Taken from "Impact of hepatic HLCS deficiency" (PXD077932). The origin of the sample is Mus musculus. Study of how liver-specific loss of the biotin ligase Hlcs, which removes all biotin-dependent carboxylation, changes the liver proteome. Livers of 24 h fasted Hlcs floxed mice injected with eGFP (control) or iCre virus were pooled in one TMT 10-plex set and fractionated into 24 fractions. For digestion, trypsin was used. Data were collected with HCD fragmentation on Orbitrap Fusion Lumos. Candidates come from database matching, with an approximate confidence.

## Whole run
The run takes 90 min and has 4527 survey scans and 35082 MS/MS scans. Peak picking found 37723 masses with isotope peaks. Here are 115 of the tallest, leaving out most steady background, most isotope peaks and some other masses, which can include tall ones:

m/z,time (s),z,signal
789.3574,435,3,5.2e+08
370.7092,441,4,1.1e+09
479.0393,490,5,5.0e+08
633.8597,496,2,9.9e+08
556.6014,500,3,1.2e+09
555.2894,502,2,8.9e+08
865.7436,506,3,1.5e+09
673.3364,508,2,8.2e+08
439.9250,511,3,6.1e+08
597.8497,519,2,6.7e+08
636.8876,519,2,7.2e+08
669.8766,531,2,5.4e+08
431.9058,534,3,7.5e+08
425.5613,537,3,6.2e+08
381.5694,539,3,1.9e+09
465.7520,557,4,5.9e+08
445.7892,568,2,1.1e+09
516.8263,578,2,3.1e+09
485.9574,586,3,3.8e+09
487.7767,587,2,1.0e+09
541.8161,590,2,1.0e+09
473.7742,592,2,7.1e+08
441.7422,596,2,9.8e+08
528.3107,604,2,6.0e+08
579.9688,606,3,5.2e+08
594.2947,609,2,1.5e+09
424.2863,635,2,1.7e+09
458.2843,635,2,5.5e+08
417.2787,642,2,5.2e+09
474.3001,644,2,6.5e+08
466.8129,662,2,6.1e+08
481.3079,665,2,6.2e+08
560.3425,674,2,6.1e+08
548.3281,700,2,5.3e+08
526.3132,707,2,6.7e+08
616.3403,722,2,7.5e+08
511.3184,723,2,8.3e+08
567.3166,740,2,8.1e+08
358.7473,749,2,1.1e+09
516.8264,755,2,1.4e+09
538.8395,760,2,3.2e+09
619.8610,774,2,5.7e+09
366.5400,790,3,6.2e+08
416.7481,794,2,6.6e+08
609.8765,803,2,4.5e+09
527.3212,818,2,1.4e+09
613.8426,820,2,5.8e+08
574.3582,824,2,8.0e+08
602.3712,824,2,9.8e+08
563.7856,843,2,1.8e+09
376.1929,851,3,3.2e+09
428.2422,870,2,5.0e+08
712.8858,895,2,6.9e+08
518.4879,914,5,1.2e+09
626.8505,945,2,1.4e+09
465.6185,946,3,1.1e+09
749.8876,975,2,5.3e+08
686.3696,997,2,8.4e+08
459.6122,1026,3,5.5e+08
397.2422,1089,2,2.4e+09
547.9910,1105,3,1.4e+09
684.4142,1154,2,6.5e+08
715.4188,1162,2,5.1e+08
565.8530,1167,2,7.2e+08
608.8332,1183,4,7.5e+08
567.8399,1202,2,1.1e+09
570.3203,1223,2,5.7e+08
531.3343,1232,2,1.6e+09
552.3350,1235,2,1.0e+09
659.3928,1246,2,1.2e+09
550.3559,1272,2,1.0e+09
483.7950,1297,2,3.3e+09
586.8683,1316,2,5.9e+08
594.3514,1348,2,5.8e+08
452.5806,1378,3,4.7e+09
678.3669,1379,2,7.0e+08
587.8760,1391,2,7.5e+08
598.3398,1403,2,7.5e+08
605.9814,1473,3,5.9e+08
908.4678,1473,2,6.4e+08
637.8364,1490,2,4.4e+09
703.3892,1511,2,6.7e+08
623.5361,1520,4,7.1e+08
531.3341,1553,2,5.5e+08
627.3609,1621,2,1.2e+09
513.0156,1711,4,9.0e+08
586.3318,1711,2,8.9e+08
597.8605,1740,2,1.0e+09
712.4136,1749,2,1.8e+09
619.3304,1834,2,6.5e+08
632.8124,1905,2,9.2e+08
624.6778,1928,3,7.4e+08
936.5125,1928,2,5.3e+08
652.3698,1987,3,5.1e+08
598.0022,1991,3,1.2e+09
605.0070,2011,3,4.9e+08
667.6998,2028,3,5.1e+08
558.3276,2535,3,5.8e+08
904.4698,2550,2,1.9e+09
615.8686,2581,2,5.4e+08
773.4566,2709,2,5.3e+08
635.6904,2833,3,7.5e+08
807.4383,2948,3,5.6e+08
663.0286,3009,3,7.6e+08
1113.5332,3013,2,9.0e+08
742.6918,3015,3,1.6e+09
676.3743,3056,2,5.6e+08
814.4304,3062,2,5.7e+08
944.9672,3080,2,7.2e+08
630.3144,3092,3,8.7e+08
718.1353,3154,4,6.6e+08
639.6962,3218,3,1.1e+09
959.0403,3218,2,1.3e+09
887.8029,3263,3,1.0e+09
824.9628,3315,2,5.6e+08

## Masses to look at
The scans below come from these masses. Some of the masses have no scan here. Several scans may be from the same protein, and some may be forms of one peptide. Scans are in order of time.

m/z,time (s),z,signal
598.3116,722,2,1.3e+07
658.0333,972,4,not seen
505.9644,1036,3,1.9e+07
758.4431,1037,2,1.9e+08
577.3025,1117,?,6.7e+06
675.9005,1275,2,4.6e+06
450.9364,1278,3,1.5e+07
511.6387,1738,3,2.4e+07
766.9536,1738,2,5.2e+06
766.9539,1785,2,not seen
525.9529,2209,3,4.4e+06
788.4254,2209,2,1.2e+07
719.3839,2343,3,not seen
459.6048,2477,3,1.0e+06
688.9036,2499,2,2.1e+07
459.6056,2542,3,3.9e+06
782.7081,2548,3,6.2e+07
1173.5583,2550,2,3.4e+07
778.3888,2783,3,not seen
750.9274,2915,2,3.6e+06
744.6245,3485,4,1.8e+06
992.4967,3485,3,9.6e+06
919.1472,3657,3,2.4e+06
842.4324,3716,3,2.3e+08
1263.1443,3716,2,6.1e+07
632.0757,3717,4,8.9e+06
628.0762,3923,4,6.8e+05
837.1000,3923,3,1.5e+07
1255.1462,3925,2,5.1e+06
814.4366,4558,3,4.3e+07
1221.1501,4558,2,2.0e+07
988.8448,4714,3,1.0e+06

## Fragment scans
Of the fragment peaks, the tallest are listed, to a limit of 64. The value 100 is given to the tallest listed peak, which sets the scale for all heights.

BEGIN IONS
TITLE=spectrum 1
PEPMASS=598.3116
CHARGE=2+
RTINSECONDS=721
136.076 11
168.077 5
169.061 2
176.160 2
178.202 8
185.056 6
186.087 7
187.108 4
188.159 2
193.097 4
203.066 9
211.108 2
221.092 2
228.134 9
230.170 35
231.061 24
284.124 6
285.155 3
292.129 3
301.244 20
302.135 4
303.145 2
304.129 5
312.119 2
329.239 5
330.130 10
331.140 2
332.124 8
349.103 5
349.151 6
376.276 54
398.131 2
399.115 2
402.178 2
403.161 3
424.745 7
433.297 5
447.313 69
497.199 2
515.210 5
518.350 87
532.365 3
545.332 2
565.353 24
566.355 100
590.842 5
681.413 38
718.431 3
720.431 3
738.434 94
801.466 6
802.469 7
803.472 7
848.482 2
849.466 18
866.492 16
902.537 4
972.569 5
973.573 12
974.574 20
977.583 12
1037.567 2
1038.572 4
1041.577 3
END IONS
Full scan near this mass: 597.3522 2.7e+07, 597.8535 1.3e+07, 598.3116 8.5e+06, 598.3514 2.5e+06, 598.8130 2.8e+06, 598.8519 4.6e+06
Top hit: DDVQGYAAK[+229.1629] (0.99)
Identified fragments: immonium Y (136.076), QG internal (186.087), GY-CO internal (193.097), a2 (203.066), GY internal (221.092), VQ internal (228.134), cleaved tag (230.170), b2 (231.061), VQG internal (285.155), GYA internal (292.129), a3 (302.135), b3-H2O (312.119), b3 (330.130), QGY internal (349.151), y1 (376.276), y2 (447.313), b5-H2O (497.199), b5 (515.210), y3 (518.350), y4 (681.413), y5 (738.434), y6-NH3 (849.466), y6 (866.492)

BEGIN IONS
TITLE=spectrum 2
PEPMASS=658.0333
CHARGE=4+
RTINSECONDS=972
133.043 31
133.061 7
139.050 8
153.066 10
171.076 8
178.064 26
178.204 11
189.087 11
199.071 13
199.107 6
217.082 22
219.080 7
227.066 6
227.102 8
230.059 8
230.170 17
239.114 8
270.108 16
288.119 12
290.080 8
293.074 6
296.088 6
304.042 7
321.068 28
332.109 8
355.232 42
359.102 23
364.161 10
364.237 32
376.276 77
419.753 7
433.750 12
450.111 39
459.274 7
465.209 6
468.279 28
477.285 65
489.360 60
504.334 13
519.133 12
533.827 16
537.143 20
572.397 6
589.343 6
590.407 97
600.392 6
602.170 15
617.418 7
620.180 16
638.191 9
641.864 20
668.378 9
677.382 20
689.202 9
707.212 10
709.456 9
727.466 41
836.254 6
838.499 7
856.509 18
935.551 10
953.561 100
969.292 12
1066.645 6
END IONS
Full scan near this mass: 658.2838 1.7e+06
Top hit: C[+57.0215]C[+57.0215]ESTSEDC[+57.0215]M[+15.9949]ASELPEHTIK[+229.1629] (0.99)
Identified fragments: a1 (133.043), ST-H2O internal (171.076), ST internal (189.087), ES-H2O internal (199.071), PE-CO internal (199.107), ES internal (217.082), M[+15.9949]A internal (219.080), PE internal (227.102), cleaved tag (230.170), HT internal (239.114), ASE-H2O internal (270.108), ASE internal (288.119), C[+57.0215]E internal (290.080), a2 (293.074), b2 (321.068), SED internal (332.109), y4-H2O²⁺ (355.232), PEH internal (364.161), y4²⁺ (364.237), y1 (376.276), y5-H2O²⁺ (419.753), b3 (450.111), PEHT internal (465.209), y6-H2O²⁺ (468.279), y6²⁺ (477.285), y2 (489.360), b4-H2O (519.133), y7²⁺ (533.827), b4 (537.143), y3-H2O (572.397), y8-H2O²⁺ (589.343), y3 (590.407), b5-H2O (620.180), b5 (638.191), y9²⁺ (641.864), y10-H2O²⁺ (668.378), y10²⁺ (677.382), b6-H2O (707.212), y4-H2O (709.456), y4 (727.466), b7-H2O (836.254), y5-H2O (838.499), y5 (856.509), y6-H2O (935.551), y6 (953.561), b8 (969.292), y7 (1066.645)

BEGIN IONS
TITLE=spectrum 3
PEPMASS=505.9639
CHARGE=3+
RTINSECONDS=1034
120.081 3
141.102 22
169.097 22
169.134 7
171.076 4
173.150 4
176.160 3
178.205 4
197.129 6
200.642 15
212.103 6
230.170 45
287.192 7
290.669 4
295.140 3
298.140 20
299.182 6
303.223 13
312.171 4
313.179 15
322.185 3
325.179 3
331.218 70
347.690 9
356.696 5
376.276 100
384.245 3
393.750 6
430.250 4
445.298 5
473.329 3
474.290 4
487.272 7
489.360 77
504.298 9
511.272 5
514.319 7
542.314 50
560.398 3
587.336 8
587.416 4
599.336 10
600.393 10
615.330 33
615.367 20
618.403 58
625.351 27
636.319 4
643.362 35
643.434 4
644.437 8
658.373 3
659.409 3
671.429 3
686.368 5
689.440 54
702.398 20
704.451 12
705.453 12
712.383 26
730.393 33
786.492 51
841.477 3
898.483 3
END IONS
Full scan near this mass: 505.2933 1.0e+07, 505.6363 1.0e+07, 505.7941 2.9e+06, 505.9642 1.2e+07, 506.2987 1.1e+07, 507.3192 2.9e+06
Top hit: [+229.1629]-TPNTSPAELK[+229.1629] (0.99)
Identified fragments: PA-CO internal (141.102), PA internal (169.097), PN internal (212.103), cleaved tag (230.170), PAE internal (298.140), a1 (303.223), b1 (331.218), y1 (376.276), y5²⁺ (393.750), y2 (489.360), a3 (514.319), b3 (542.314), y3-H2O (600.393), a4 (615.367), y3 (618.403), b4-H2O (625.351), b4 (643.362), y4-H2O (671.429), y4 (689.440), a5 (702.398), b5-H2O (712.383), b5 (730.393), y5 (786.492), b7 (898.483)

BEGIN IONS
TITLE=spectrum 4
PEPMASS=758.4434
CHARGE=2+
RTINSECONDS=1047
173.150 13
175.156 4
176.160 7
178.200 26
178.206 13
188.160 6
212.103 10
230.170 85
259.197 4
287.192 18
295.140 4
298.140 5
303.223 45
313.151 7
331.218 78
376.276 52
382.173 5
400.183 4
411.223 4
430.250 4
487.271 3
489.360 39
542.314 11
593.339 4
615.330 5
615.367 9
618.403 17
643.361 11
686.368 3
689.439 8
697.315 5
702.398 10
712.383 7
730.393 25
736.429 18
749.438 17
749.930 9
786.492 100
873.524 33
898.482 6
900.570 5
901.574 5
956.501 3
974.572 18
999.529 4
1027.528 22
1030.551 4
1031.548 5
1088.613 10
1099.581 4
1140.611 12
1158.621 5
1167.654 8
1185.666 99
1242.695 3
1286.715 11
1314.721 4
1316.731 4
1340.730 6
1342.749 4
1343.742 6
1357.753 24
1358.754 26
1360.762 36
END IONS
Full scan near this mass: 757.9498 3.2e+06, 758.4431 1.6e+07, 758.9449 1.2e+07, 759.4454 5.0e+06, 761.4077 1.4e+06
The same neutral mass as scan 3, at another charge and at about the same time. Shared peaks include that scan's b4, b5, b7, y1, y2, y3, y4 and y5.
Top hit: [+229.1629]-TPNTSPAELK[+229.1629] (0.99)
Identified fragments: PN internal (212.103), cleaved tag (230.170), PNT-H2O internal (295.140), PAE internal (298.140), a1 (303.223), PNT internal (313.151), b1 (331.218), y1 (376.276), PNTS internal (400.183), PAEL internal (411.223), y2 (489.360), b3 (542.314), y9²⁺ (593.339), a4 (615.367), y3 (618.403), b4 (643.361), y4 (689.439), a5 (702.398), b5-H2O (712.383), b5 (730.393), precursor-H2O²⁺ (749.438), precursor-NH3²⁺ (749.930), y5 (786.492), y6 (873.524), b7 (898.482), y7 (974.572), a8 (999.529), b8 (1027.528), y8 (1088.613), b9 (1140.611), y9-H2O (1167.654), y9 (1185.666)

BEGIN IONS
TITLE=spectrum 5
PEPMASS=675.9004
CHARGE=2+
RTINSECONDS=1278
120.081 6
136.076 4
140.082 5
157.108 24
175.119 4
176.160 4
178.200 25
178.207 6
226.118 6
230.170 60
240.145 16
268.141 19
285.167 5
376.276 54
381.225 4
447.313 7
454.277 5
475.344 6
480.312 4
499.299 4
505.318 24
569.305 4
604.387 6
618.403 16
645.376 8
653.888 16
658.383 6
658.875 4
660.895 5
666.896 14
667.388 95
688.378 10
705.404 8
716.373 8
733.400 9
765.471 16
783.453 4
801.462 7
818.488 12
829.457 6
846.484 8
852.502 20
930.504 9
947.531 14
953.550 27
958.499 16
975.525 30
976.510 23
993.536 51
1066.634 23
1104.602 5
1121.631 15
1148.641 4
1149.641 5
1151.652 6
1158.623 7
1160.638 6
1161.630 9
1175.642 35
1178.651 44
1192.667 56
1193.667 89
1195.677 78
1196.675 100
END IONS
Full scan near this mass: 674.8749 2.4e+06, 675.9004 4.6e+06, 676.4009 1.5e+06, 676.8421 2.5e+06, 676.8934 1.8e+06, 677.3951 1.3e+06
Top hit: RQLTSFIEK[+229.1629] (0.99)
Identified fragments: immonium F (120.081), cleaved tag (230.170), b2-NH3 (268.141), b2 (285.167), y1 (376.276), b3-NH3 (381.225), b4 (499.299), y2 (505.318), b5-NH3 (569.305), y3 (618.403), precursor-H2O²⁺ (666.896), precursor-NH3²⁺ (667.388), a6 (705.404), b6-NH3 (716.373), b6 (733.400), y4 (765.471), a7 (818.488), b7-NH3 (829.457), b7 (846.484), y5 (852.502), a8 (947.531), y6 (953.550), b8-NH3 (958.499), b8 (975.525), y7 (1066.634)

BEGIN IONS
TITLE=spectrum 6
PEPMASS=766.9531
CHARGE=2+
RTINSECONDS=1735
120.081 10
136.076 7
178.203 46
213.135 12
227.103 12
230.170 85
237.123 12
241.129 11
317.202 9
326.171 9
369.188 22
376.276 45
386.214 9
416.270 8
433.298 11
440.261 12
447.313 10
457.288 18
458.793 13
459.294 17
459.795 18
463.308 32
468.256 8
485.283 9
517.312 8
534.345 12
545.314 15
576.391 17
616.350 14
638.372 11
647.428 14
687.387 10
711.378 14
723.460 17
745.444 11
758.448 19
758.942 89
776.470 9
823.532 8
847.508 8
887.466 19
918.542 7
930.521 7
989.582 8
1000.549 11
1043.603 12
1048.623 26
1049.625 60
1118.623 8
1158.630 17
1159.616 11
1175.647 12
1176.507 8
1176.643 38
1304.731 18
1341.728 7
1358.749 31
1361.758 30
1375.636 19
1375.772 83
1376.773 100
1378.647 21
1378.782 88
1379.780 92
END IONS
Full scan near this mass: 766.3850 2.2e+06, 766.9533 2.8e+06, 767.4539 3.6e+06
Top hit: RTQVPEVFLSK[+229.1629] (0.99)
Identified fragments: immonium F (120.081), cleaved tag (230.170), b2-NH3 (241.129), VPE internal (326.171), b3-NH3 (369.188), y1 (376.276), b3 (386.214), a4 (457.288), y2 (463.308), b4-NH3 (468.256), b4 (485.283), y3 (576.391), y9²⁺ (638.372), b6 (711.378), y4 (723.460), y7 (1048.623)

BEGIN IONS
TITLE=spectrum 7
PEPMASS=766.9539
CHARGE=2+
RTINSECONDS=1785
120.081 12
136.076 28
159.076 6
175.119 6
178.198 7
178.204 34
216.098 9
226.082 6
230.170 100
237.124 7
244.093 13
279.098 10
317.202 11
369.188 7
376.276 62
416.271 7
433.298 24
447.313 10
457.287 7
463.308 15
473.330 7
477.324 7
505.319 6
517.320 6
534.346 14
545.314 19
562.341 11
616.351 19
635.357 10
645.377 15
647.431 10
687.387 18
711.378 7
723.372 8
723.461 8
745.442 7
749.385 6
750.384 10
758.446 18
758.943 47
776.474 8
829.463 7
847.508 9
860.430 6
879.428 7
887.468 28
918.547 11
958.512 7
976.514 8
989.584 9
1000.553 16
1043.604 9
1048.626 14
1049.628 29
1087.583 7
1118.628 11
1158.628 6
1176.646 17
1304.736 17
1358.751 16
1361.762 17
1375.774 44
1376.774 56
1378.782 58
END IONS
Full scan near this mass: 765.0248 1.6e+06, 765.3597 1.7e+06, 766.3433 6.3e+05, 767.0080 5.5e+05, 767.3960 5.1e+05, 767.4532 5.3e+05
The same precursor as scan 6. Shared peaks include scan 6's b6, y1, y2, y4 and y7.
Top hit: RTQVPEVFLSK[+229.1629] (0.90)
Identified fragments: immonium F (120.081), cleaved tag (230.170), b3-NH3 (369.188), y1 (376.276), y2 (463.308), b6 (711.378), y4 (723.461), precursor-NH3²⁺ (758.446), y7 (1048.626)

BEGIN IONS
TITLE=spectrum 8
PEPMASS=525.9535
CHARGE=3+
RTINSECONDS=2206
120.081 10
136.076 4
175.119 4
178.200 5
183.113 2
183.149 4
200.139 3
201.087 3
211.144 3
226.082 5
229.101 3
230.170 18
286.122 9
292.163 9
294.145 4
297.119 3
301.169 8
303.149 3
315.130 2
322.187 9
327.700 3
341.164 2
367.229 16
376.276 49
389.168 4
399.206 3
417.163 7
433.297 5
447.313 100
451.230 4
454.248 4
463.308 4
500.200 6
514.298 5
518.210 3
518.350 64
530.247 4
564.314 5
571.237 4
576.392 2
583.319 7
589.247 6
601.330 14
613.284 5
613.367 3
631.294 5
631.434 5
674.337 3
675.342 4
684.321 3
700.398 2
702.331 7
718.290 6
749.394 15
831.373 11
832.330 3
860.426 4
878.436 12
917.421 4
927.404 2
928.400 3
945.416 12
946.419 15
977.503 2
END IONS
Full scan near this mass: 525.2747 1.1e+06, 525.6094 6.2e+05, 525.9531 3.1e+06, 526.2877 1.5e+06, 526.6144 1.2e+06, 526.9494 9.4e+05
Top hit: LPMGMTAENLAAK[+229.1629] (0.99)
Identified fragments: a2 (183.149), AE internal (201.087), b2 (211.144), PM internal (229.101), cleaved tag (230.170), PMG internal (286.122), AEN-H2O internal (297.119), AEN internal (315.130), y1 (376.276), b4 (399.206), PMGM internal (417.163), y2 (447.313), PMGMT internal (518.210), y3 (518.350), b5 (530.247), PMGMTA internal (589.247), b6-H2O (613.284), b6 (631.294), y4 (631.434), a7 (674.337), b7-H2O (684.321), b7 (702.331), b8 (831.373), a9 (917.421), b9-H2O (927.404), b9 (945.416)

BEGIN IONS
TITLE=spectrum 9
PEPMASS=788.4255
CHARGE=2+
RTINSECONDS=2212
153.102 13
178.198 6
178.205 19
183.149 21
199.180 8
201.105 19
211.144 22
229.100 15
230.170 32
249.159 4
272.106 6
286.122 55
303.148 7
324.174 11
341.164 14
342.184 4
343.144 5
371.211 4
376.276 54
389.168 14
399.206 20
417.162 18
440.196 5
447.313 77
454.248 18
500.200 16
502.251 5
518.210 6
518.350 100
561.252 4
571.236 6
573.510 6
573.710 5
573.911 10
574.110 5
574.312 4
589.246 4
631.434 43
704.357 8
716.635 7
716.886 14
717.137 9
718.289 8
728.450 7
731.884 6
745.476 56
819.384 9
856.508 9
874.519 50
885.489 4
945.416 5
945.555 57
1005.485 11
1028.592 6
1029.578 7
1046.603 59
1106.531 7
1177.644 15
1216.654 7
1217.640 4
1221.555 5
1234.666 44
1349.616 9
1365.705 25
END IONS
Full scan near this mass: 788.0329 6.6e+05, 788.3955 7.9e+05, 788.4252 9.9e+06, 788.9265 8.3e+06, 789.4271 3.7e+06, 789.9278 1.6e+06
Same neutral mass as scan 8, in a different charge state and at about the same time. Recurring here: scan 8's b2, b4, b9, y1, y2, y3 and y4.
Top hit: LPMGMTAENLAAK[+229.1629] (0.99)
Identified fragments: a2 (183.149), PM-CO internal (201.105), b2 (211.144), PM internal (229.100), cleaved tag (230.170), PMG internal (286.122), b3-H2O (324.174), b3 (342.184), a4 (371.211), y1 (376.276), b4 (399.206), PMGM internal (417.162), y2 (447.313), PMGMT internal (518.210), y3 (518.350), PMGMTA internal (589.246), y4 (631.434), y5-NH3 (728.450), y12²⁺ (731.884), y5 (745.476), y6-H2O (856.508), y6 (874.519), b9 (945.416), y7 (945.555), y8-H2O (1028.592), y8-NH3 (1029.578), y8 (1046.603), y9 (1177.644), y10-H2O (1216.654), y10-NH3 (1217.640), y10 (1234.666), y11 (1365.705)

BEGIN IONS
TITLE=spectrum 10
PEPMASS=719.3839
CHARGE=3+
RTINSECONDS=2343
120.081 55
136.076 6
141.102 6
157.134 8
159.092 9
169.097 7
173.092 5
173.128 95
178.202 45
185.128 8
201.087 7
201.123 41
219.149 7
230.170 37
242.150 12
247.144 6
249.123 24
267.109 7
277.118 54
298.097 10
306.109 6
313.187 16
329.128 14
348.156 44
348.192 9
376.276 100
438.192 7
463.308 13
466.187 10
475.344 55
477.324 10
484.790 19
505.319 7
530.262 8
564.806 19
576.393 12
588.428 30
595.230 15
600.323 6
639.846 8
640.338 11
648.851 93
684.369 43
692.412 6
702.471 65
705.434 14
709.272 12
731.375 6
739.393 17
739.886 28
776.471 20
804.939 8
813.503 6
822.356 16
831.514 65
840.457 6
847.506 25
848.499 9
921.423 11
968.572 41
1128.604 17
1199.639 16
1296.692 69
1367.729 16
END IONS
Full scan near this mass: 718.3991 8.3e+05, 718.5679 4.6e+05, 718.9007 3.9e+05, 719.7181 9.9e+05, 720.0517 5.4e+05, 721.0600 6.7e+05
Top hit: TVFEALQAPAC[+57.0215]HENLVK[+229.1629] (0.99)
Identified fragments: immonium F (120.081), AP-CO internal (141.102), AL-CO internal (157.134), AP internal (169.097), EA-CO internal (173.092), a2 (173.128), AL internal (185.128), EA internal (201.087), b2 (201.123), VF-CO internal (219.149), cleaved tag (230.170), LQ internal (242.150), VF internal (247.144), FE-CO internal (249.123), HE internal (267.109), FE internal (277.118), C[+57.0215]H internal (298.097), ALQ internal (313.187), PAC[+57.0215] internal (329.128), FEA internal (348.156), b3 (348.192), y1 (376.276), PAC[+57.0215]H internal (466.187), y2 (475.344), y6²⁺ (484.790), b5-H2O (530.262), y7²⁺ (564.806), y3 (588.428), PAC[+57.0215]HE internal (595.230), y8²⁺ (600.323), y9-H2O²⁺ (639.846), y9-NH3²⁺ (640.338), y9²⁺ (648.851), y10²⁺ (684.369), y4 (702.471), PAC[+57.0215]HEN internal (709.272), y11-H2O²⁺ (739.393), y11-NH3²⁺ (739.886), y12²⁺ (804.939), y5-H2O (813.503), y5 (831.514), y13²⁺ (840.457), y6 (968.572), y7 (1128.604), y8 (1199.639), y9 (1296.692), y10 (1367.729)

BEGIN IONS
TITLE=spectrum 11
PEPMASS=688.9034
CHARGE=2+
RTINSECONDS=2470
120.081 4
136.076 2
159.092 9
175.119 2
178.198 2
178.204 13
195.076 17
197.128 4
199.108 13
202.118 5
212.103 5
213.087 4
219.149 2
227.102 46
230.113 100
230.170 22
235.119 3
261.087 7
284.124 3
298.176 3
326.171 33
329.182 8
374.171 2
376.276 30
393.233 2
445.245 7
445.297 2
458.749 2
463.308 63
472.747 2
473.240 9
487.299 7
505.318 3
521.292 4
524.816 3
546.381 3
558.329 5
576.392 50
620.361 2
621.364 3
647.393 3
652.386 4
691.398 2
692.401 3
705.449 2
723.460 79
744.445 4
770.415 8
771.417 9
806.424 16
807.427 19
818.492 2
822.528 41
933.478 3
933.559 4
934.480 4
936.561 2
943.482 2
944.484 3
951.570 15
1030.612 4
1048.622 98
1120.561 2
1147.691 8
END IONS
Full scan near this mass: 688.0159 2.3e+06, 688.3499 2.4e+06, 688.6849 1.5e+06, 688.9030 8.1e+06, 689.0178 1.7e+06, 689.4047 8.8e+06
Relative to scan 6, this peptide measures about 156.10 Da lighter. Shared peaks include that scan's y1, y2, y3, y4 and y7. Moved by the same mass: that scan's b3 to 230.113 (b2 here), b4 to 329.182 (b3 here).
Top hit: TQVPEVFLSK[+229.1629] (0.99)
Identified fragments: immonium F (120.081), VP internal (197.128), PE-CO internal (199.108), a2 (202.118), b2-H2O (212.103), b2-NH3 (213.087), PE internal (227.102), b2 (230.113), cleaved tag (230.170), VPE internal (326.171), b3 (329.182), y1 (376.276), y2-H2O (445.297), y2 (463.308), PEVF internal (473.240), y7²⁺ (524.816), y3 (576.392), y4-H2O (705.449), y4 (723.460), y5 (822.528), y6-H2O (933.559), y6 (951.570), y7-H2O (1030.612), y7 (1048.622), y8 (1147.691)

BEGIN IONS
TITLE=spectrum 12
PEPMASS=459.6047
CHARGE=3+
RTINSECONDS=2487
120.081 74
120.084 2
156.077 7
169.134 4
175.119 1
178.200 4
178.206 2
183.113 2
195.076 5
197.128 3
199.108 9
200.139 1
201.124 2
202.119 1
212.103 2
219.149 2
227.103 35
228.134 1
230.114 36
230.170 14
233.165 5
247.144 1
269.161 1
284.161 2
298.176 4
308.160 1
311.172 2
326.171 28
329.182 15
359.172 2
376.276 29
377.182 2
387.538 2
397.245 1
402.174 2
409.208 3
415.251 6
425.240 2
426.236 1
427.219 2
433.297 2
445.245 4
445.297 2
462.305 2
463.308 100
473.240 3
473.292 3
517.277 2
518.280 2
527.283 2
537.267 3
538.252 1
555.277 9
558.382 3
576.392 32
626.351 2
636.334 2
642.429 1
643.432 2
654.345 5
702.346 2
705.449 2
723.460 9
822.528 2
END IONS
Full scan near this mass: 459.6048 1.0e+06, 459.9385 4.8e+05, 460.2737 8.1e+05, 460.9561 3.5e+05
The same neutral mass as scan 11, at another charge and at about the same time. Shared peaks include scan 11's b2, b3, y1, y2, y3, y4 and y5.
Top hit: TQVPEVFLSK[+229.1629] (0.99)
Identified fragments: immonium F (120.081), VP-CO internal (169.134), LS-H2O internal (183.113), VP internal (197.128), PE-CO internal (199.108), QV-CO internal (200.139), LS internal (201.124), a2 (202.119), b2-H2O (212.103), VF-CO internal (219.149), PE internal (227.103), QV internal (228.134), b2 (230.114), cleaved tag (230.170), VF internal (247.144), VPE-H2O internal (308.160), b3-H2O (311.172), VPE internal (326.171), b3 (329.182), y1 (376.276), b4-NH3 (409.208), VPEV internal (425.240), b4 (426.236), y2-H2O (445.297), y2 (463.308), PEVF internal (473.240), a5 (527.283), b5-H2O (537.267), b5-NH3 (538.252), b5 (555.277), y3-H2O (558.382), y3 (576.392), a6 (626.351), b6-H2O (636.334), b6 (654.345), y4-H2O (705.449), y4 (723.460), y5 (822.528)

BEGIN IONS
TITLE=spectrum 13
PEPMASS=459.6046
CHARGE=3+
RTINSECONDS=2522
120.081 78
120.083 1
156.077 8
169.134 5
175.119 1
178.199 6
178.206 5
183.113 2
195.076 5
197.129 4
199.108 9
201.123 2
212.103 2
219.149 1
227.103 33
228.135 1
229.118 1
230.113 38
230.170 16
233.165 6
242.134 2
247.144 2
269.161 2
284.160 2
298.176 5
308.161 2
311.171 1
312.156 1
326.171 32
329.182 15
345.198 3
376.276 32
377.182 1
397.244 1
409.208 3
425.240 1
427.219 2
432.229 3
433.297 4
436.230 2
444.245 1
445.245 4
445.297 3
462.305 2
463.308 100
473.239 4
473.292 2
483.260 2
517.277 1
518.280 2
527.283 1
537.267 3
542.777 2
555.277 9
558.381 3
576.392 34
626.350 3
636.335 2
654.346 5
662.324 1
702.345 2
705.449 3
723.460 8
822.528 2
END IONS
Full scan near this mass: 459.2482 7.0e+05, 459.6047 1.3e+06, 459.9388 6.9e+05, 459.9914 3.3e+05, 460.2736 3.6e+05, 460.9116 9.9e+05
Same neutral mass as scan 11, at another charge. Shared peaks include scan 11's b2, b3, y1, y2, y3, y4 and y5.
Top hit: TQVPEVFLSK[+229.1629] (0.99)
Identified fragments: immonium F (120.081), VP-CO internal (169.134), LS-H2O internal (183.113), VP internal (197.129), PE-CO internal (199.108), LS internal (201.123), b2-H2O (212.103), VF-CO internal (219.149), PE internal (227.103), QV internal (228.135), EV internal (229.118), b2 (230.113), cleaved tag (230.170), VF internal (247.144), VPE-H2O internal (308.161), b3-H2O (311.171), b3-NH3 (312.156), VPE internal (326.171), b3 (329.182), y1 (376.276), b4-NH3 (409.208), VPEV internal (425.240), y2-H2O (445.297), y2 (463.308), PEVF internal (473.239), a5 (527.283), b5-H2O (537.267), b5 (555.277), y3-H2O (558.381), y3 (576.392), a6 (626.350), b6-H2O (636.335), b6 (654.346), y4-H2O (705.449), y4 (723.460), y5 (822.528)

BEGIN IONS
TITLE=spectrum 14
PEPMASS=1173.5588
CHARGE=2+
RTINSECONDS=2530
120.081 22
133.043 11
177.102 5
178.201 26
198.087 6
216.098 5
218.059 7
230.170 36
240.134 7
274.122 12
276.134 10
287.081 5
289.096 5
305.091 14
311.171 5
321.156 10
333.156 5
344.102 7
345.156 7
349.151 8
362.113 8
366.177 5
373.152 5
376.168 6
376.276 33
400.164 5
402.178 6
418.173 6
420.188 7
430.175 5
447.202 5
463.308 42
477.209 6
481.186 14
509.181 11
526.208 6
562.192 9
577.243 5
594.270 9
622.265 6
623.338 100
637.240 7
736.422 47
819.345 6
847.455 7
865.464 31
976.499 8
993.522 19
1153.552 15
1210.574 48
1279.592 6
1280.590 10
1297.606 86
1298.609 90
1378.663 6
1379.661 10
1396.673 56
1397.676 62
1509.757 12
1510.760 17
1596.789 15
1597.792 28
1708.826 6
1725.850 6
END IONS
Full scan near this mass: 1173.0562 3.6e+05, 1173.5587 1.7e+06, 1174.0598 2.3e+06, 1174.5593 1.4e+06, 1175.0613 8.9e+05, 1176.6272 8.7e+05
Top hit: LC[+57.0215]GSGFQSIVSGC[+57.0215]QEIC[+57.0215]SK[+229.1629] (0.99)
Identified fragments: immonium F (120.081), immonium C(cam) (133.043), QS-H2O internal (198.087), QS internal (216.098), C[+57.0215]G internal (218.059), cleaved tag (230.170), b2 (274.122), FQ internal (276.134), C[+57.0215]GS-H2O internal (287.081), C[+57.0215]Q internal (289.096), C[+57.0215]GS internal (305.091), GFQ internal (333.156), GSGF internal (349.151), C[+57.0215]GSG internal (362.113), y1 (376.276), b4-H2O (400.164), b4 (418.173), SGFQ internal (420.188), y2 (463.308), a6 (594.270), b6 (622.265), y3 (623.338), y4 (736.422), b8-H2O (819.345), y5-H2O (847.455), y5 (865.464), y6-NH3 (976.499), y6 (993.522), y7 (1153.552), y8 (1210.574), y9-H2O (1279.592), y9-NH3 (1280.590), y9 (1297.606), y9+i (1298.609), y10-H2O (1378.663), y10 (1396.673), y10+i (1397.676), y11 (1509.757), y11+i (1510.760), y12 (1596.789), y12+i (1597.792)

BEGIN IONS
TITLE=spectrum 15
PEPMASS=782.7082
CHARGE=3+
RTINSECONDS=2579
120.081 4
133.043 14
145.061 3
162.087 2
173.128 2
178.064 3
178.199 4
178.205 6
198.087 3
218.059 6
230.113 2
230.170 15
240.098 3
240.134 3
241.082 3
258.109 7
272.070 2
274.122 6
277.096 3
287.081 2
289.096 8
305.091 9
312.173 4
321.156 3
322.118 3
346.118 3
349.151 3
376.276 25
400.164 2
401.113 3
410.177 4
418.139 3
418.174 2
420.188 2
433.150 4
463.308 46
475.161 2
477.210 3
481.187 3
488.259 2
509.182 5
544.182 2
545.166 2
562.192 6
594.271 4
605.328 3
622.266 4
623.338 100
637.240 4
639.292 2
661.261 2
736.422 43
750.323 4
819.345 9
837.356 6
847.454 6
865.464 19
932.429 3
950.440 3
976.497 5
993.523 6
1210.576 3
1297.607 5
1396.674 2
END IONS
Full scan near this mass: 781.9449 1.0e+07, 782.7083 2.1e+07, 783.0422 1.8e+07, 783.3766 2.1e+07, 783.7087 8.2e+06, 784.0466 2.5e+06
The same neutral mass as scan 14, at another charge. Recurring here: that scan's y2, y3, y4, y5, y6, y8, y9 and y10.
Top hit: LC[+57.0215]GSGFQSIVSGC[+57.0215]QEIC[+57.0215]SK[+229.1629] (0.99)
Identified fragments: immonium F (120.081), immonium C(cam) (133.043), GS internal (145.061), C[+57.0215]G internal (218.059), QE-CO internal (230.113), cleaved tag (230.170), QE-H2O internal (240.098), QE internal (258.109), b2 (274.122), C[+57.0215]GS-H2O internal (287.081), C[+57.0215]Q internal (289.096), C[+57.0215]GS internal (305.091), y3²⁺ (312.173), GC[+57.0215]Q internal (346.118), GSGF internal (349.151), y1 (376.276), b4-H2O (400.164), C[+57.0215]QE internal (418.139), b4 (418.174), SGFQ internal (420.188), SGC[+57.0215]Q internal (433.150), y2 (463.308), GC[+57.0215]QE internal (475.161), y6-H2O²⁺ (488.259), a6 (594.271), y3-H2O (605.328), b6 (622.266), y3 (623.338), y4 (736.422), b7 (750.323), b8-H2O (819.345), b8 (837.356), y5-H2O (847.454), y5 (865.464), b9-H2O (932.429), b9 (950.440), y6-NH3 (976.497), y6 (993.523), y8 (1210.576), y9 (1297.607), y10 (1396.674)

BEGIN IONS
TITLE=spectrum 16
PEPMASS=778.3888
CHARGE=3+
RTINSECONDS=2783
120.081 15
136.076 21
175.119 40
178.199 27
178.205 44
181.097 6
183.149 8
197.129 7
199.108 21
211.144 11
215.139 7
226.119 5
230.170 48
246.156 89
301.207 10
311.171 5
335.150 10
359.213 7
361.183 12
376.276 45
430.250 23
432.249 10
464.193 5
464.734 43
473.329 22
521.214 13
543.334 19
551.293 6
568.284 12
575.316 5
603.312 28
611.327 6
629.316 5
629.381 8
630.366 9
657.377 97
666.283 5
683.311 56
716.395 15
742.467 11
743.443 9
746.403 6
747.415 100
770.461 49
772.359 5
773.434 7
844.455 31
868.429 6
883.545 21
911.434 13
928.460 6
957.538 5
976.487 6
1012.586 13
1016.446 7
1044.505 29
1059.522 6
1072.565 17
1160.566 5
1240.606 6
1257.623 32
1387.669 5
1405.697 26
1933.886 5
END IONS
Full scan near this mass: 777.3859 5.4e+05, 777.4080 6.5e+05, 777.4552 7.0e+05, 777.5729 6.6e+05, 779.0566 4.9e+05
Top hit: [+229.1629]-AMGNLQIDFADPQRADDAR (0.99)
Identified fragments: immonium F (120.081), y1 (175.119), y3²⁺ (181.097), cleaved tag (230.170), y2 (246.156), b1 (301.207), y3 (361.183), b2 (432.249), y8²⁺ (464.734), PQRAD internal (568.284), a4 (575.316), b4 (603.312), PQRADD internal (683.311), b5 (716.395), b6 (844.455), y8-NH3 (911.434), y8 (928.460), b7 (957.538), b17²⁺ (1044.505), b8 (1072.565), b11 (1405.697)

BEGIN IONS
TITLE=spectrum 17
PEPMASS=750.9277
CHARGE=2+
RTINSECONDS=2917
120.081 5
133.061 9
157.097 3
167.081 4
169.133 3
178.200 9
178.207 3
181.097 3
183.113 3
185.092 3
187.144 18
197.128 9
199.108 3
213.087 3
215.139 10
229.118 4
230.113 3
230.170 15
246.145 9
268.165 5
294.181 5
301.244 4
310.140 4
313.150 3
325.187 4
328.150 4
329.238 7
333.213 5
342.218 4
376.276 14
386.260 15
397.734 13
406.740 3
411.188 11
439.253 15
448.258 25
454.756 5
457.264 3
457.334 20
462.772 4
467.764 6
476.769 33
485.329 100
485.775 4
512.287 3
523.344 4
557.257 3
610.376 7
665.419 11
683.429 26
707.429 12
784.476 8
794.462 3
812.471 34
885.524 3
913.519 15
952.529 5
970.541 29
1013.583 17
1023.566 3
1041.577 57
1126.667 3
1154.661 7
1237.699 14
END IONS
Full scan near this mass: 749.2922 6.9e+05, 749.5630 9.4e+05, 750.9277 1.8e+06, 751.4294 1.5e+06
Top hit: [+229.1629]-VGVPTETGALTLN (0.99)
Identified fragments: y1 (133.061), GV internal (157.097), VP-CO internal (169.133), PT-H2O internal (181.097), LT-CO internal (187.144), VP internal (197.128), PT internal (199.108), LT internal (215.139), y2-NH3 (229.118), TGA internal (230.113), cleaved tag (230.170), y2 (246.145), a1 (301.244), PTE-H2O internal (310.140), PTE internal (328.150), b1 (329.238), b2 (386.260), a3 (457.334), b3 (485.329), PTETGA internal (557.257), b5-H2O (665.419), b5 (683.429), a6 (784.476), b6-H2O (794.462), b6 (812.471), a7 (885.524), b7 (913.519), b8-H2O (952.529), b8 (970.541), a9 (1013.583), b9-H2O (1023.566), b9 (1041.577), a10 (1126.667), b10 (1154.661), b11-H2O (1237.699)

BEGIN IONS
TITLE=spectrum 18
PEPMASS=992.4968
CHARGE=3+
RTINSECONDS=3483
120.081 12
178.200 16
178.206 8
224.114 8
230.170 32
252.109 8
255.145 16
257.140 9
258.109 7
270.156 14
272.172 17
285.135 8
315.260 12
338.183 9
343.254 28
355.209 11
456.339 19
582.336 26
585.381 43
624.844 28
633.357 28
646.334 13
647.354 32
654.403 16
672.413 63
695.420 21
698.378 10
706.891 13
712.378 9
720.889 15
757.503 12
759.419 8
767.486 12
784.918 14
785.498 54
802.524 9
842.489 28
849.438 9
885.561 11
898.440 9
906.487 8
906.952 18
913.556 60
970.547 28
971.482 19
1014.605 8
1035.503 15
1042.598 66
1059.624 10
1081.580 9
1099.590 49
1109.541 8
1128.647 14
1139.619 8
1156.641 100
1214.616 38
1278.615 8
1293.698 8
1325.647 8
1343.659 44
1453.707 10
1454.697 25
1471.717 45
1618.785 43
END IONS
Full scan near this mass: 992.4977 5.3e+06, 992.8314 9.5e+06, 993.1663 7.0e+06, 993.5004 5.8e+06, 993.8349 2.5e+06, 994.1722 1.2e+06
Top hit: [+229.1629]-LLESLQENHFQEDEQFLGAVM[+15.9949]PR (0.99)
Identified fragments: immonium F (120.081), NH-CO internal (224.114), cleaved tag (230.170), NH internal (252.109), y2-NH3 (255.145), HF-CO internal (257.140), QE internal (258.109), y2 (272.172), HF internal (285.135), a1 (315.260), b1 (343.254), y3-CH4SO (355.209), b2 (456.339), y6-CH4SO (582.336), b3 (585.381), y6 (646.334), b9²⁺ (647.354), b4-H2O (654.403), b4 (672.413), y7-CH4SO (695.420), b10-NH3²⁺ (712.378), b10²⁺ (720.889), a5 (757.503), y7 (759.419), b5-H2O (767.486), b11²⁺ (784.918), b5 (785.498), y8-CH4SO (842.489), b12²⁺ (849.438), a6 (885.561), b13-NH3²⁺ (898.440), y8 (906.487), b13²⁺ (906.952), b6 (913.556), y9-CH4SO (970.547), b14²⁺ (971.482), a7 (1014.605), b15²⁺ (1035.503), b7 (1042.598), y10-CH4SO (1099.590), a8 (1128.647), b8-NH3 (1139.619), b8 (1156.641), y11-CH4SO (1214.616), y11 (1278.615), b9 (1293.698), b21-H2O²⁺ (1343.659), y13-CH4SO (1471.717), y14-CH4SO (1618.785)

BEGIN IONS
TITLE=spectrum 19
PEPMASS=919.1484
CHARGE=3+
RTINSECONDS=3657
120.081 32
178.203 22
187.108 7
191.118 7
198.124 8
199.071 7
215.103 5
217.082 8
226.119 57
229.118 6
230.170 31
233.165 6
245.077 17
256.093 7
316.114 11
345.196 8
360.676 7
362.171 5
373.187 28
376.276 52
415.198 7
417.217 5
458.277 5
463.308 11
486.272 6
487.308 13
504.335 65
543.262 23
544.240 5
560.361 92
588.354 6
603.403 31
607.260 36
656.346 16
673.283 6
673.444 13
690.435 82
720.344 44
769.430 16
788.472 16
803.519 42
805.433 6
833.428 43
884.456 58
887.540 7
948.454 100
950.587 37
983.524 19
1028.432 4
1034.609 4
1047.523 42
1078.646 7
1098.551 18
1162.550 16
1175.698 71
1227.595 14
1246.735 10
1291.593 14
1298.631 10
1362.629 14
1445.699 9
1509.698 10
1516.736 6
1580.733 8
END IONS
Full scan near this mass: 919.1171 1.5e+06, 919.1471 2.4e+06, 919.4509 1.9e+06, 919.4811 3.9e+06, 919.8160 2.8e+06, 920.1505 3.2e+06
Top hit: [+229.1629]-DM[+15.9949]DLIDVN[+0.9840]EAFAPQFLSVQK[+229.1629] (0.99)
Identified fragments: immonium F (120.081), SV internal (187.108), PQ-CO internal (198.124), DV internal (215.103), N[+0.9840]E-CO internal (217.082), PQ internal (226.119), DL internal (229.118), cleaved tag (230.170), N[+0.9840]E internal (245.077), N[+0.9840]EA internal (316.114), b1 (345.196), PQF internal (373.187), y1 (376.276), PQFL internal (486.272), y2-NH3 (487.308), y2 (504.335), b3-CH4SO (543.262), y8²⁺ (588.354), y3 (603.403), b3 (607.260), b4-CH4SO (656.346), y4 (690.435), b4 (720.344), b5-CH4SO (769.430), y5 (803.519), a5 (805.433), b5 (833.428), b6-CH4SO (884.456), b6 (948.454), y6 (950.587), b7-CH4SO (983.524), b7 (1047.523), y7 (1078.646), b8-CH4SO (1098.551), b8 (1162.550), y8 (1175.698), b9-CH4SO (1227.595), y9 (1246.735), b9 (1291.593), b10-CH4SO (1298.631), b10 (1362.629), b11-CH4SO (1445.699), b11 (1509.698), b12-CH4SO (1516.736), b12 (1580.733)

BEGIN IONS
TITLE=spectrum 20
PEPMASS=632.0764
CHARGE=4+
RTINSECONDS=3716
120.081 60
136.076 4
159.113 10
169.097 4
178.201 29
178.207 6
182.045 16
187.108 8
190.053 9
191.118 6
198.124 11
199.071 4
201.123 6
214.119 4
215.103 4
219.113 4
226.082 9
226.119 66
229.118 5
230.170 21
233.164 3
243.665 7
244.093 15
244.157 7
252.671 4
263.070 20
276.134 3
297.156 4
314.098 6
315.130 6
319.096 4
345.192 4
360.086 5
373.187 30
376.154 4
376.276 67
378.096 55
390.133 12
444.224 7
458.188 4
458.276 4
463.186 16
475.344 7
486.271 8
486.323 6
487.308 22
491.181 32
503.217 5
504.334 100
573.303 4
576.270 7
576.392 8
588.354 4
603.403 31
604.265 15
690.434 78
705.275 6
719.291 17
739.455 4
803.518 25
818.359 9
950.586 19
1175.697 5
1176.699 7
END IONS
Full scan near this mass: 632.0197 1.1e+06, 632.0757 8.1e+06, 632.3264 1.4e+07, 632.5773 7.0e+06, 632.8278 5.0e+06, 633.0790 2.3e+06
Against scan 19, this peptide measures about 230.15 Da lighter. The peaks in common include that scan's y1, y2, y3, y4, y5, y6, y8 and y8²⁺.
Top hit: DM[+15.9949]DLIDVNEAFAPQFLSVQK[+229.1629] (0.99)
Identified fragments: immonium F (120.081), SV-CO internal (159.113), AP internal (169.097), SV internal (187.108), AF-CO internal (191.118), PQ-CO internal (198.124), b2-CH4SO (199.071), LS internal (201.123), VN internal (214.119), DV internal (215.103), AF internal (219.113), NE-H2O internal (226.082), PQ internal (226.119), DL internal (229.118), cleaved tag (230.170), NE internal (244.093), y2-NH3²⁺ (244.157), y2²⁺ (252.671), b2 (263.070), QF internal (276.134), APQ internal (297.156), b3-CH4SO (314.098), NEA internal (315.130), b3-H2O (360.086), PQF internal (373.187), M[+15.9949]DL internal (376.154), y1 (376.276), b3 (378.096), FAPQ internal (444.224), DVNE internal (458.188), a4 (463.186), PQFL internal (486.271), y2-H2O (486.323), y2-NH3 (487.308), b4 (491.181), y2 (504.334), PQFLS internal (573.303), a5 (576.270), y8²⁺ (588.354), y3 (603.403), b5 (604.265), y4 (690.434), b6 (719.291), y5 (803.518), b7 (818.359), y6 (950.586), y8 (1175.697), y8+i (1176.699)

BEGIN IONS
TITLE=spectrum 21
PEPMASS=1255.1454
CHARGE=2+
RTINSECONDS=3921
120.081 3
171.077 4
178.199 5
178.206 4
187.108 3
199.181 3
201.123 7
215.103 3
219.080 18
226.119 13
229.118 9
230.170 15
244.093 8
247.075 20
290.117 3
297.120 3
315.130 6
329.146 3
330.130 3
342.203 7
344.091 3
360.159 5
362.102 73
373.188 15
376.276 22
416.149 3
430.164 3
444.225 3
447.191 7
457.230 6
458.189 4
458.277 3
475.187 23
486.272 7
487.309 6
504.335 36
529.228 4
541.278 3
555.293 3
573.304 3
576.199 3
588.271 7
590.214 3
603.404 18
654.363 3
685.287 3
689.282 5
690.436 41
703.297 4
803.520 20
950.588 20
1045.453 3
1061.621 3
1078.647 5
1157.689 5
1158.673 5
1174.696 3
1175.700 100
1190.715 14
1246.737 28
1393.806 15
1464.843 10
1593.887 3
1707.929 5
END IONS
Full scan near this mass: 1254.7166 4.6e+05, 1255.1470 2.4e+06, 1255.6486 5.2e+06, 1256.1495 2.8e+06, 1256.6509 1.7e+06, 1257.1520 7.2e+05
Compared with scan 20, this peptide measures about 16.00 Da lighter. Shared peaks include scan 20's y1, y2, y3, y4, y5, y6 and y8. Shifted by that mass: scan 20's b2 to 247.075, b3 to 362.102, b4 to 475.187, b5 to 588.271, b6 to 703.297.
Top hit: DMDLIDVNEAFAPQFLSVQK[+229.1629] (0.99)
Identified fragments: immonium F (120.081), SV internal (187.108), LS internal (201.123), DV internal (215.103), a2 (219.080), PQ internal (226.119), DL internal (229.118), cleaved tag (230.170), NE internal (244.093), b2 (247.075), NEA-H2O internal (297.120), NEA internal (315.130), DVN internal (329.146), DLI internal (342.203), b3-H2O (344.091), MDL internal (360.159), b3 (362.102), PQF internal (373.188), y1 (376.276), FAPQ internal (444.225), a4 (447.191), DLID internal (457.230), DVNE internal (458.189), b4 (475.187), PQFL internal (486.272), y2-NH3 (487.309), y2 (504.335), PQFLS internal (573.304), b5 (588.271), y3 (603.404), b6-H2O (685.287), y4 (690.436), b6 (703.297), y5 (803.520), y6 (950.588), b9 (1045.453), y7-NH3 (1061.621), y7 (1078.647), y8-H2O (1157.689), y8-NH3 (1158.673), y8 (1175.700), y9 (1246.737), y10 (1393.806), y11 (1464.843), y12 (1593.887), y13 (1707.929)

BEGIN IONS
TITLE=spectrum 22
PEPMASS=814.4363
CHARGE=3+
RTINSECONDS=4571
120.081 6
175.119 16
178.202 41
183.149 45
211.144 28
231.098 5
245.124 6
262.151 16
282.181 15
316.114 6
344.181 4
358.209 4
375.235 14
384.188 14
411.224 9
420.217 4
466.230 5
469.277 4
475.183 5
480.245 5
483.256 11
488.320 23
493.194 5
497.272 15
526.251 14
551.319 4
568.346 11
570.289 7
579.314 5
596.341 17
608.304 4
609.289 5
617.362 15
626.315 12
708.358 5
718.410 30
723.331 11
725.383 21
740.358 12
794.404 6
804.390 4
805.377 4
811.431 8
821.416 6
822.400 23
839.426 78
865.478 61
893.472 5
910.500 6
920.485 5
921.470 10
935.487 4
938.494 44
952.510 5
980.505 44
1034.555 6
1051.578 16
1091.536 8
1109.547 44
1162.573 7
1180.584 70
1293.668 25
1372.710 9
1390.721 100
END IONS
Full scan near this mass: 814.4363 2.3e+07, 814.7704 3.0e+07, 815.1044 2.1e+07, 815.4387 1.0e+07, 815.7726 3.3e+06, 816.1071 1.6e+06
Top hit: VPTANLENVLPLAEDFTEILSR (0.99)
Identified fragments: immonium F (120.081), y1 (175.119), LP-CO internal (183.149), LP internal (211.144), TE internal (231.098), y2-NH3 (245.124), y2 (262.151), PLA internal (282.181), AED internal (316.114), TEI internal (344.181), y3-NH3 (358.209), y3 (375.235), PTAN internal (384.188), PLAE internal (411.224), b5-NH3 (466.230), b5 (483.256), y4 (488.320), EDFT internal (493.194), PTANL internal (497.272), PLAED internal (526.251), a6 (568.346), b6-NH3 (579.314), b6 (596.341), y5 (617.362), PTANLE internal (626.315), b7-NH3 (708.358), y6 (718.410), b7 (725.383), a8 (811.431), b8-H2O (821.416), b8-NH3 (822.400), b8 (839.426), y7 (865.478), a9 (910.500), b9-H2O (920.485), b9-NH3 (921.470), b9 (938.494), y8 (980.505), b10-NH3 (1034.555), b10 (1051.578), y9-H2O (1091.536), y9 (1109.547), y10-H2O (1162.573), y10 (1180.584), y11 (1293.668), y12-H2O (1372.710), y12 (1390.721)

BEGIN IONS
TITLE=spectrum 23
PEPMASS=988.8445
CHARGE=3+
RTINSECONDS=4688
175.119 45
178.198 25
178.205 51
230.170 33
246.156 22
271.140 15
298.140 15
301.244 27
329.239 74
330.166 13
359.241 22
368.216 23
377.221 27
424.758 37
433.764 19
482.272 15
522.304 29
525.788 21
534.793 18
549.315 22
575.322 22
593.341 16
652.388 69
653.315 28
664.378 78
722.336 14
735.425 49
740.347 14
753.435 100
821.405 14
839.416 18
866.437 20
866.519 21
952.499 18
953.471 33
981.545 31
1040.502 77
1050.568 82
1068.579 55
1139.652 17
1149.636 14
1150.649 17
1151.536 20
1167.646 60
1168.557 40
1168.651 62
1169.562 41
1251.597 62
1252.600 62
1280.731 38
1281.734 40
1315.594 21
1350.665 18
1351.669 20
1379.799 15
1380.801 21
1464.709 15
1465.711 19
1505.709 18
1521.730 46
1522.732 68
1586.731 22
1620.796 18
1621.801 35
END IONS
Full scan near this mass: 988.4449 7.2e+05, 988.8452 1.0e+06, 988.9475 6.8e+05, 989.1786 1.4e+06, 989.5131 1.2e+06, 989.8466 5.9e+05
Top hit: [+229.1629]-VPPETIDSVIVGNVM[+15.9949]QSSSDAAYLAR (0.99)
Identified fragments: y1 (175.119), cleaved tag (230.170), y2 (246.156), VGN internal (271.140), a1 (301.244), b1 (329.239), TID internal (330.166), y3 (359.241), y4 (522.304), y5 (593.341), b4 (652.388), PPETID internal (653.315), y6 (664.378), b5-H2O (735.425), b5 (753.435), y8 (866.437), b6 (866.519), y9 (953.471), b7 (981.545), y10 (1040.502), b8-H2O (1050.568), b8 (1068.579), a9 (1139.652), b9-H2O (1149.636), b9-H2O+i (1150.649), y11-NH3 (1151.536), b9 (1167.646), y11 (1168.557), b9+i (1168.651), y11+i (1169.562), y12-CH4SO (1251.597), y12-CH4SO+i (1252.600), b10 (1280.731), b10+i (1281.734), y12 (1315.594), y13-CH4SO (1350.665), y13-CH4SO+i (1351.669), b11 (1379.799), b11+i (1380.801), y14-CH4SO (1464.709), y14-CH4SO+i (1465.711), y15-CH4SO (1521.730), y15-CH4SO+i (1522.732), y16-CH4SO (1620.796)

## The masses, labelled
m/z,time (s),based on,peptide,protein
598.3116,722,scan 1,DDVQGYAAK[+229.1629],Ap2a2 (or a close relative)
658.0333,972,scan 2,C[+57.0215]C[+57.0215]ESTSEDC[+57.0215]M[+15.9949]ASELPEHTIK[+229.1629],Gc
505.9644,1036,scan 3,[+229.1629]-TPNTSPAELK[+229.1629],Gc
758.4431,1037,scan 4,[+229.1629]-TPNTSPAELK[+229.1629],Gc
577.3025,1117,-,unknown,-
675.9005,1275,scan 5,RQLTSFIEK[+229.1629],Gc
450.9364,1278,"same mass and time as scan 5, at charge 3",RQLTSFIEK[+229.1629],Gc
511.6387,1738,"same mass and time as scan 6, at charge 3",RTQVPEVFLSK[+229.1629],Gc
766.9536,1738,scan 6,RTQVPEVFLSK[+229.1629],Gc
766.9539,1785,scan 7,RTQVPEVFLSK[+229.1629],Gc
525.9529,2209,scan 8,LPMGMTAENLAAK[+229.1629],Acaa2
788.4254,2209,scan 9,LPMGMTAENLAAK[+229.1629],Acaa2
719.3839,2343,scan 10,TVFEALQAPAC[+57.0215]HENLVK[+229.1629],Ap2a2
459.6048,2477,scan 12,TQVPEVFLSK[+229.1629],Gc
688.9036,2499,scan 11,TQVPEVFLSK[+229.1629],Gc
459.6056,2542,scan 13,TQVPEVFLSK[+229.1629],Gc
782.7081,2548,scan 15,LC[+57.0215]GSGFQSIVSGC[+57.0215]QEIC[+57.0215]SK[+229.1629],Acaa2
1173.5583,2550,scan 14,LC[+57.0215]GSGFQSIVSGC[+57.0215]QEIC[+57.0215]SK[+229.1629],Acaa2
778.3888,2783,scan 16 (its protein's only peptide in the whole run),[+229.1629]-AMGNLQIDFADPQRADDAR,Gnai2 (rests on one peptide)
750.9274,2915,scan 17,[+229.1629]-VGVPTETGALTLN,Acaa2
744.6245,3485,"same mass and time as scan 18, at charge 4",[+229.1629]-LLESLQENHFQEDEQFLGAVM[+15.9949]PR,Sephs1
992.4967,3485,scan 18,[+229.1629]-LLESLQENHFQEDEQFLGAVM[+15.9949]PR,Sephs1
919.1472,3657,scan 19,[+229.1629]-DM[+15.9949]DLIDVN[+0.9840]EAFAPQFLSVQK[+229.1629],Acaa2
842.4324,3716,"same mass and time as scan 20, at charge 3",DM[+15.9949]DLIDVNEAFAPQFLSVQK[+229.1629],Acaa2
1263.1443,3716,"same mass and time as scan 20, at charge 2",DM[+15.9949]DLIDVNEAFAPQFLSVQK[+229.1629],Acaa2
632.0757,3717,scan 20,DM[+15.9949]DLIDVNEAFAPQFLSVQK[+229.1629],Acaa2
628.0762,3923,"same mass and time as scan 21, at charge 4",DMDLIDVNEAFAPQFLSVQK[+229.1629],Acaa2
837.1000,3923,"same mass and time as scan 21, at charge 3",DMDLIDVNEAFAPQFLSVQK[+229.1629],Acaa2
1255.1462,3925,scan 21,DMDLIDVNEAFAPQFLSVQK[+229.1629],Acaa2
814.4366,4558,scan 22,VPTANLENVLPLAEDFTEILSR,Gc
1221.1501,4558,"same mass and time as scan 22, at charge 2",VPTANLENVLPLAEDFTEILSR,Gc
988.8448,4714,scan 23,[+229.1629]-VPPETIDSVIVGNVM[+15.9949]QSSSDAAYLAR,Acaa2

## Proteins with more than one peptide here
- Scans 1 and 10: 2 peptides of AP-2 complex subunit alpha-2 (Ap2a2, P17427). These scans cover residues 472-497 of its 938 residues. 1 of the peptides could also come from a close relative.
- Scans 2, 3, 4, 5, 6, 7, 11, 12, 13 and 22: 6 peptides of Vitamin D-binding protein (Gc, P21614). These scans cover residues 243-284, 353-363, 394-402 and 430-439 of its 476 residues.
- Scans 8, 9, 14, 15, 17, 19, 20, 21 and 23: 5 peptides of 3-ketoacyl-CoA thiolase, mitochondrial (Acaa2, Q8BWT1). These scans cover residues 46-71, 77-89, 91-109, 159-171 and 313-332 of its 397 residues.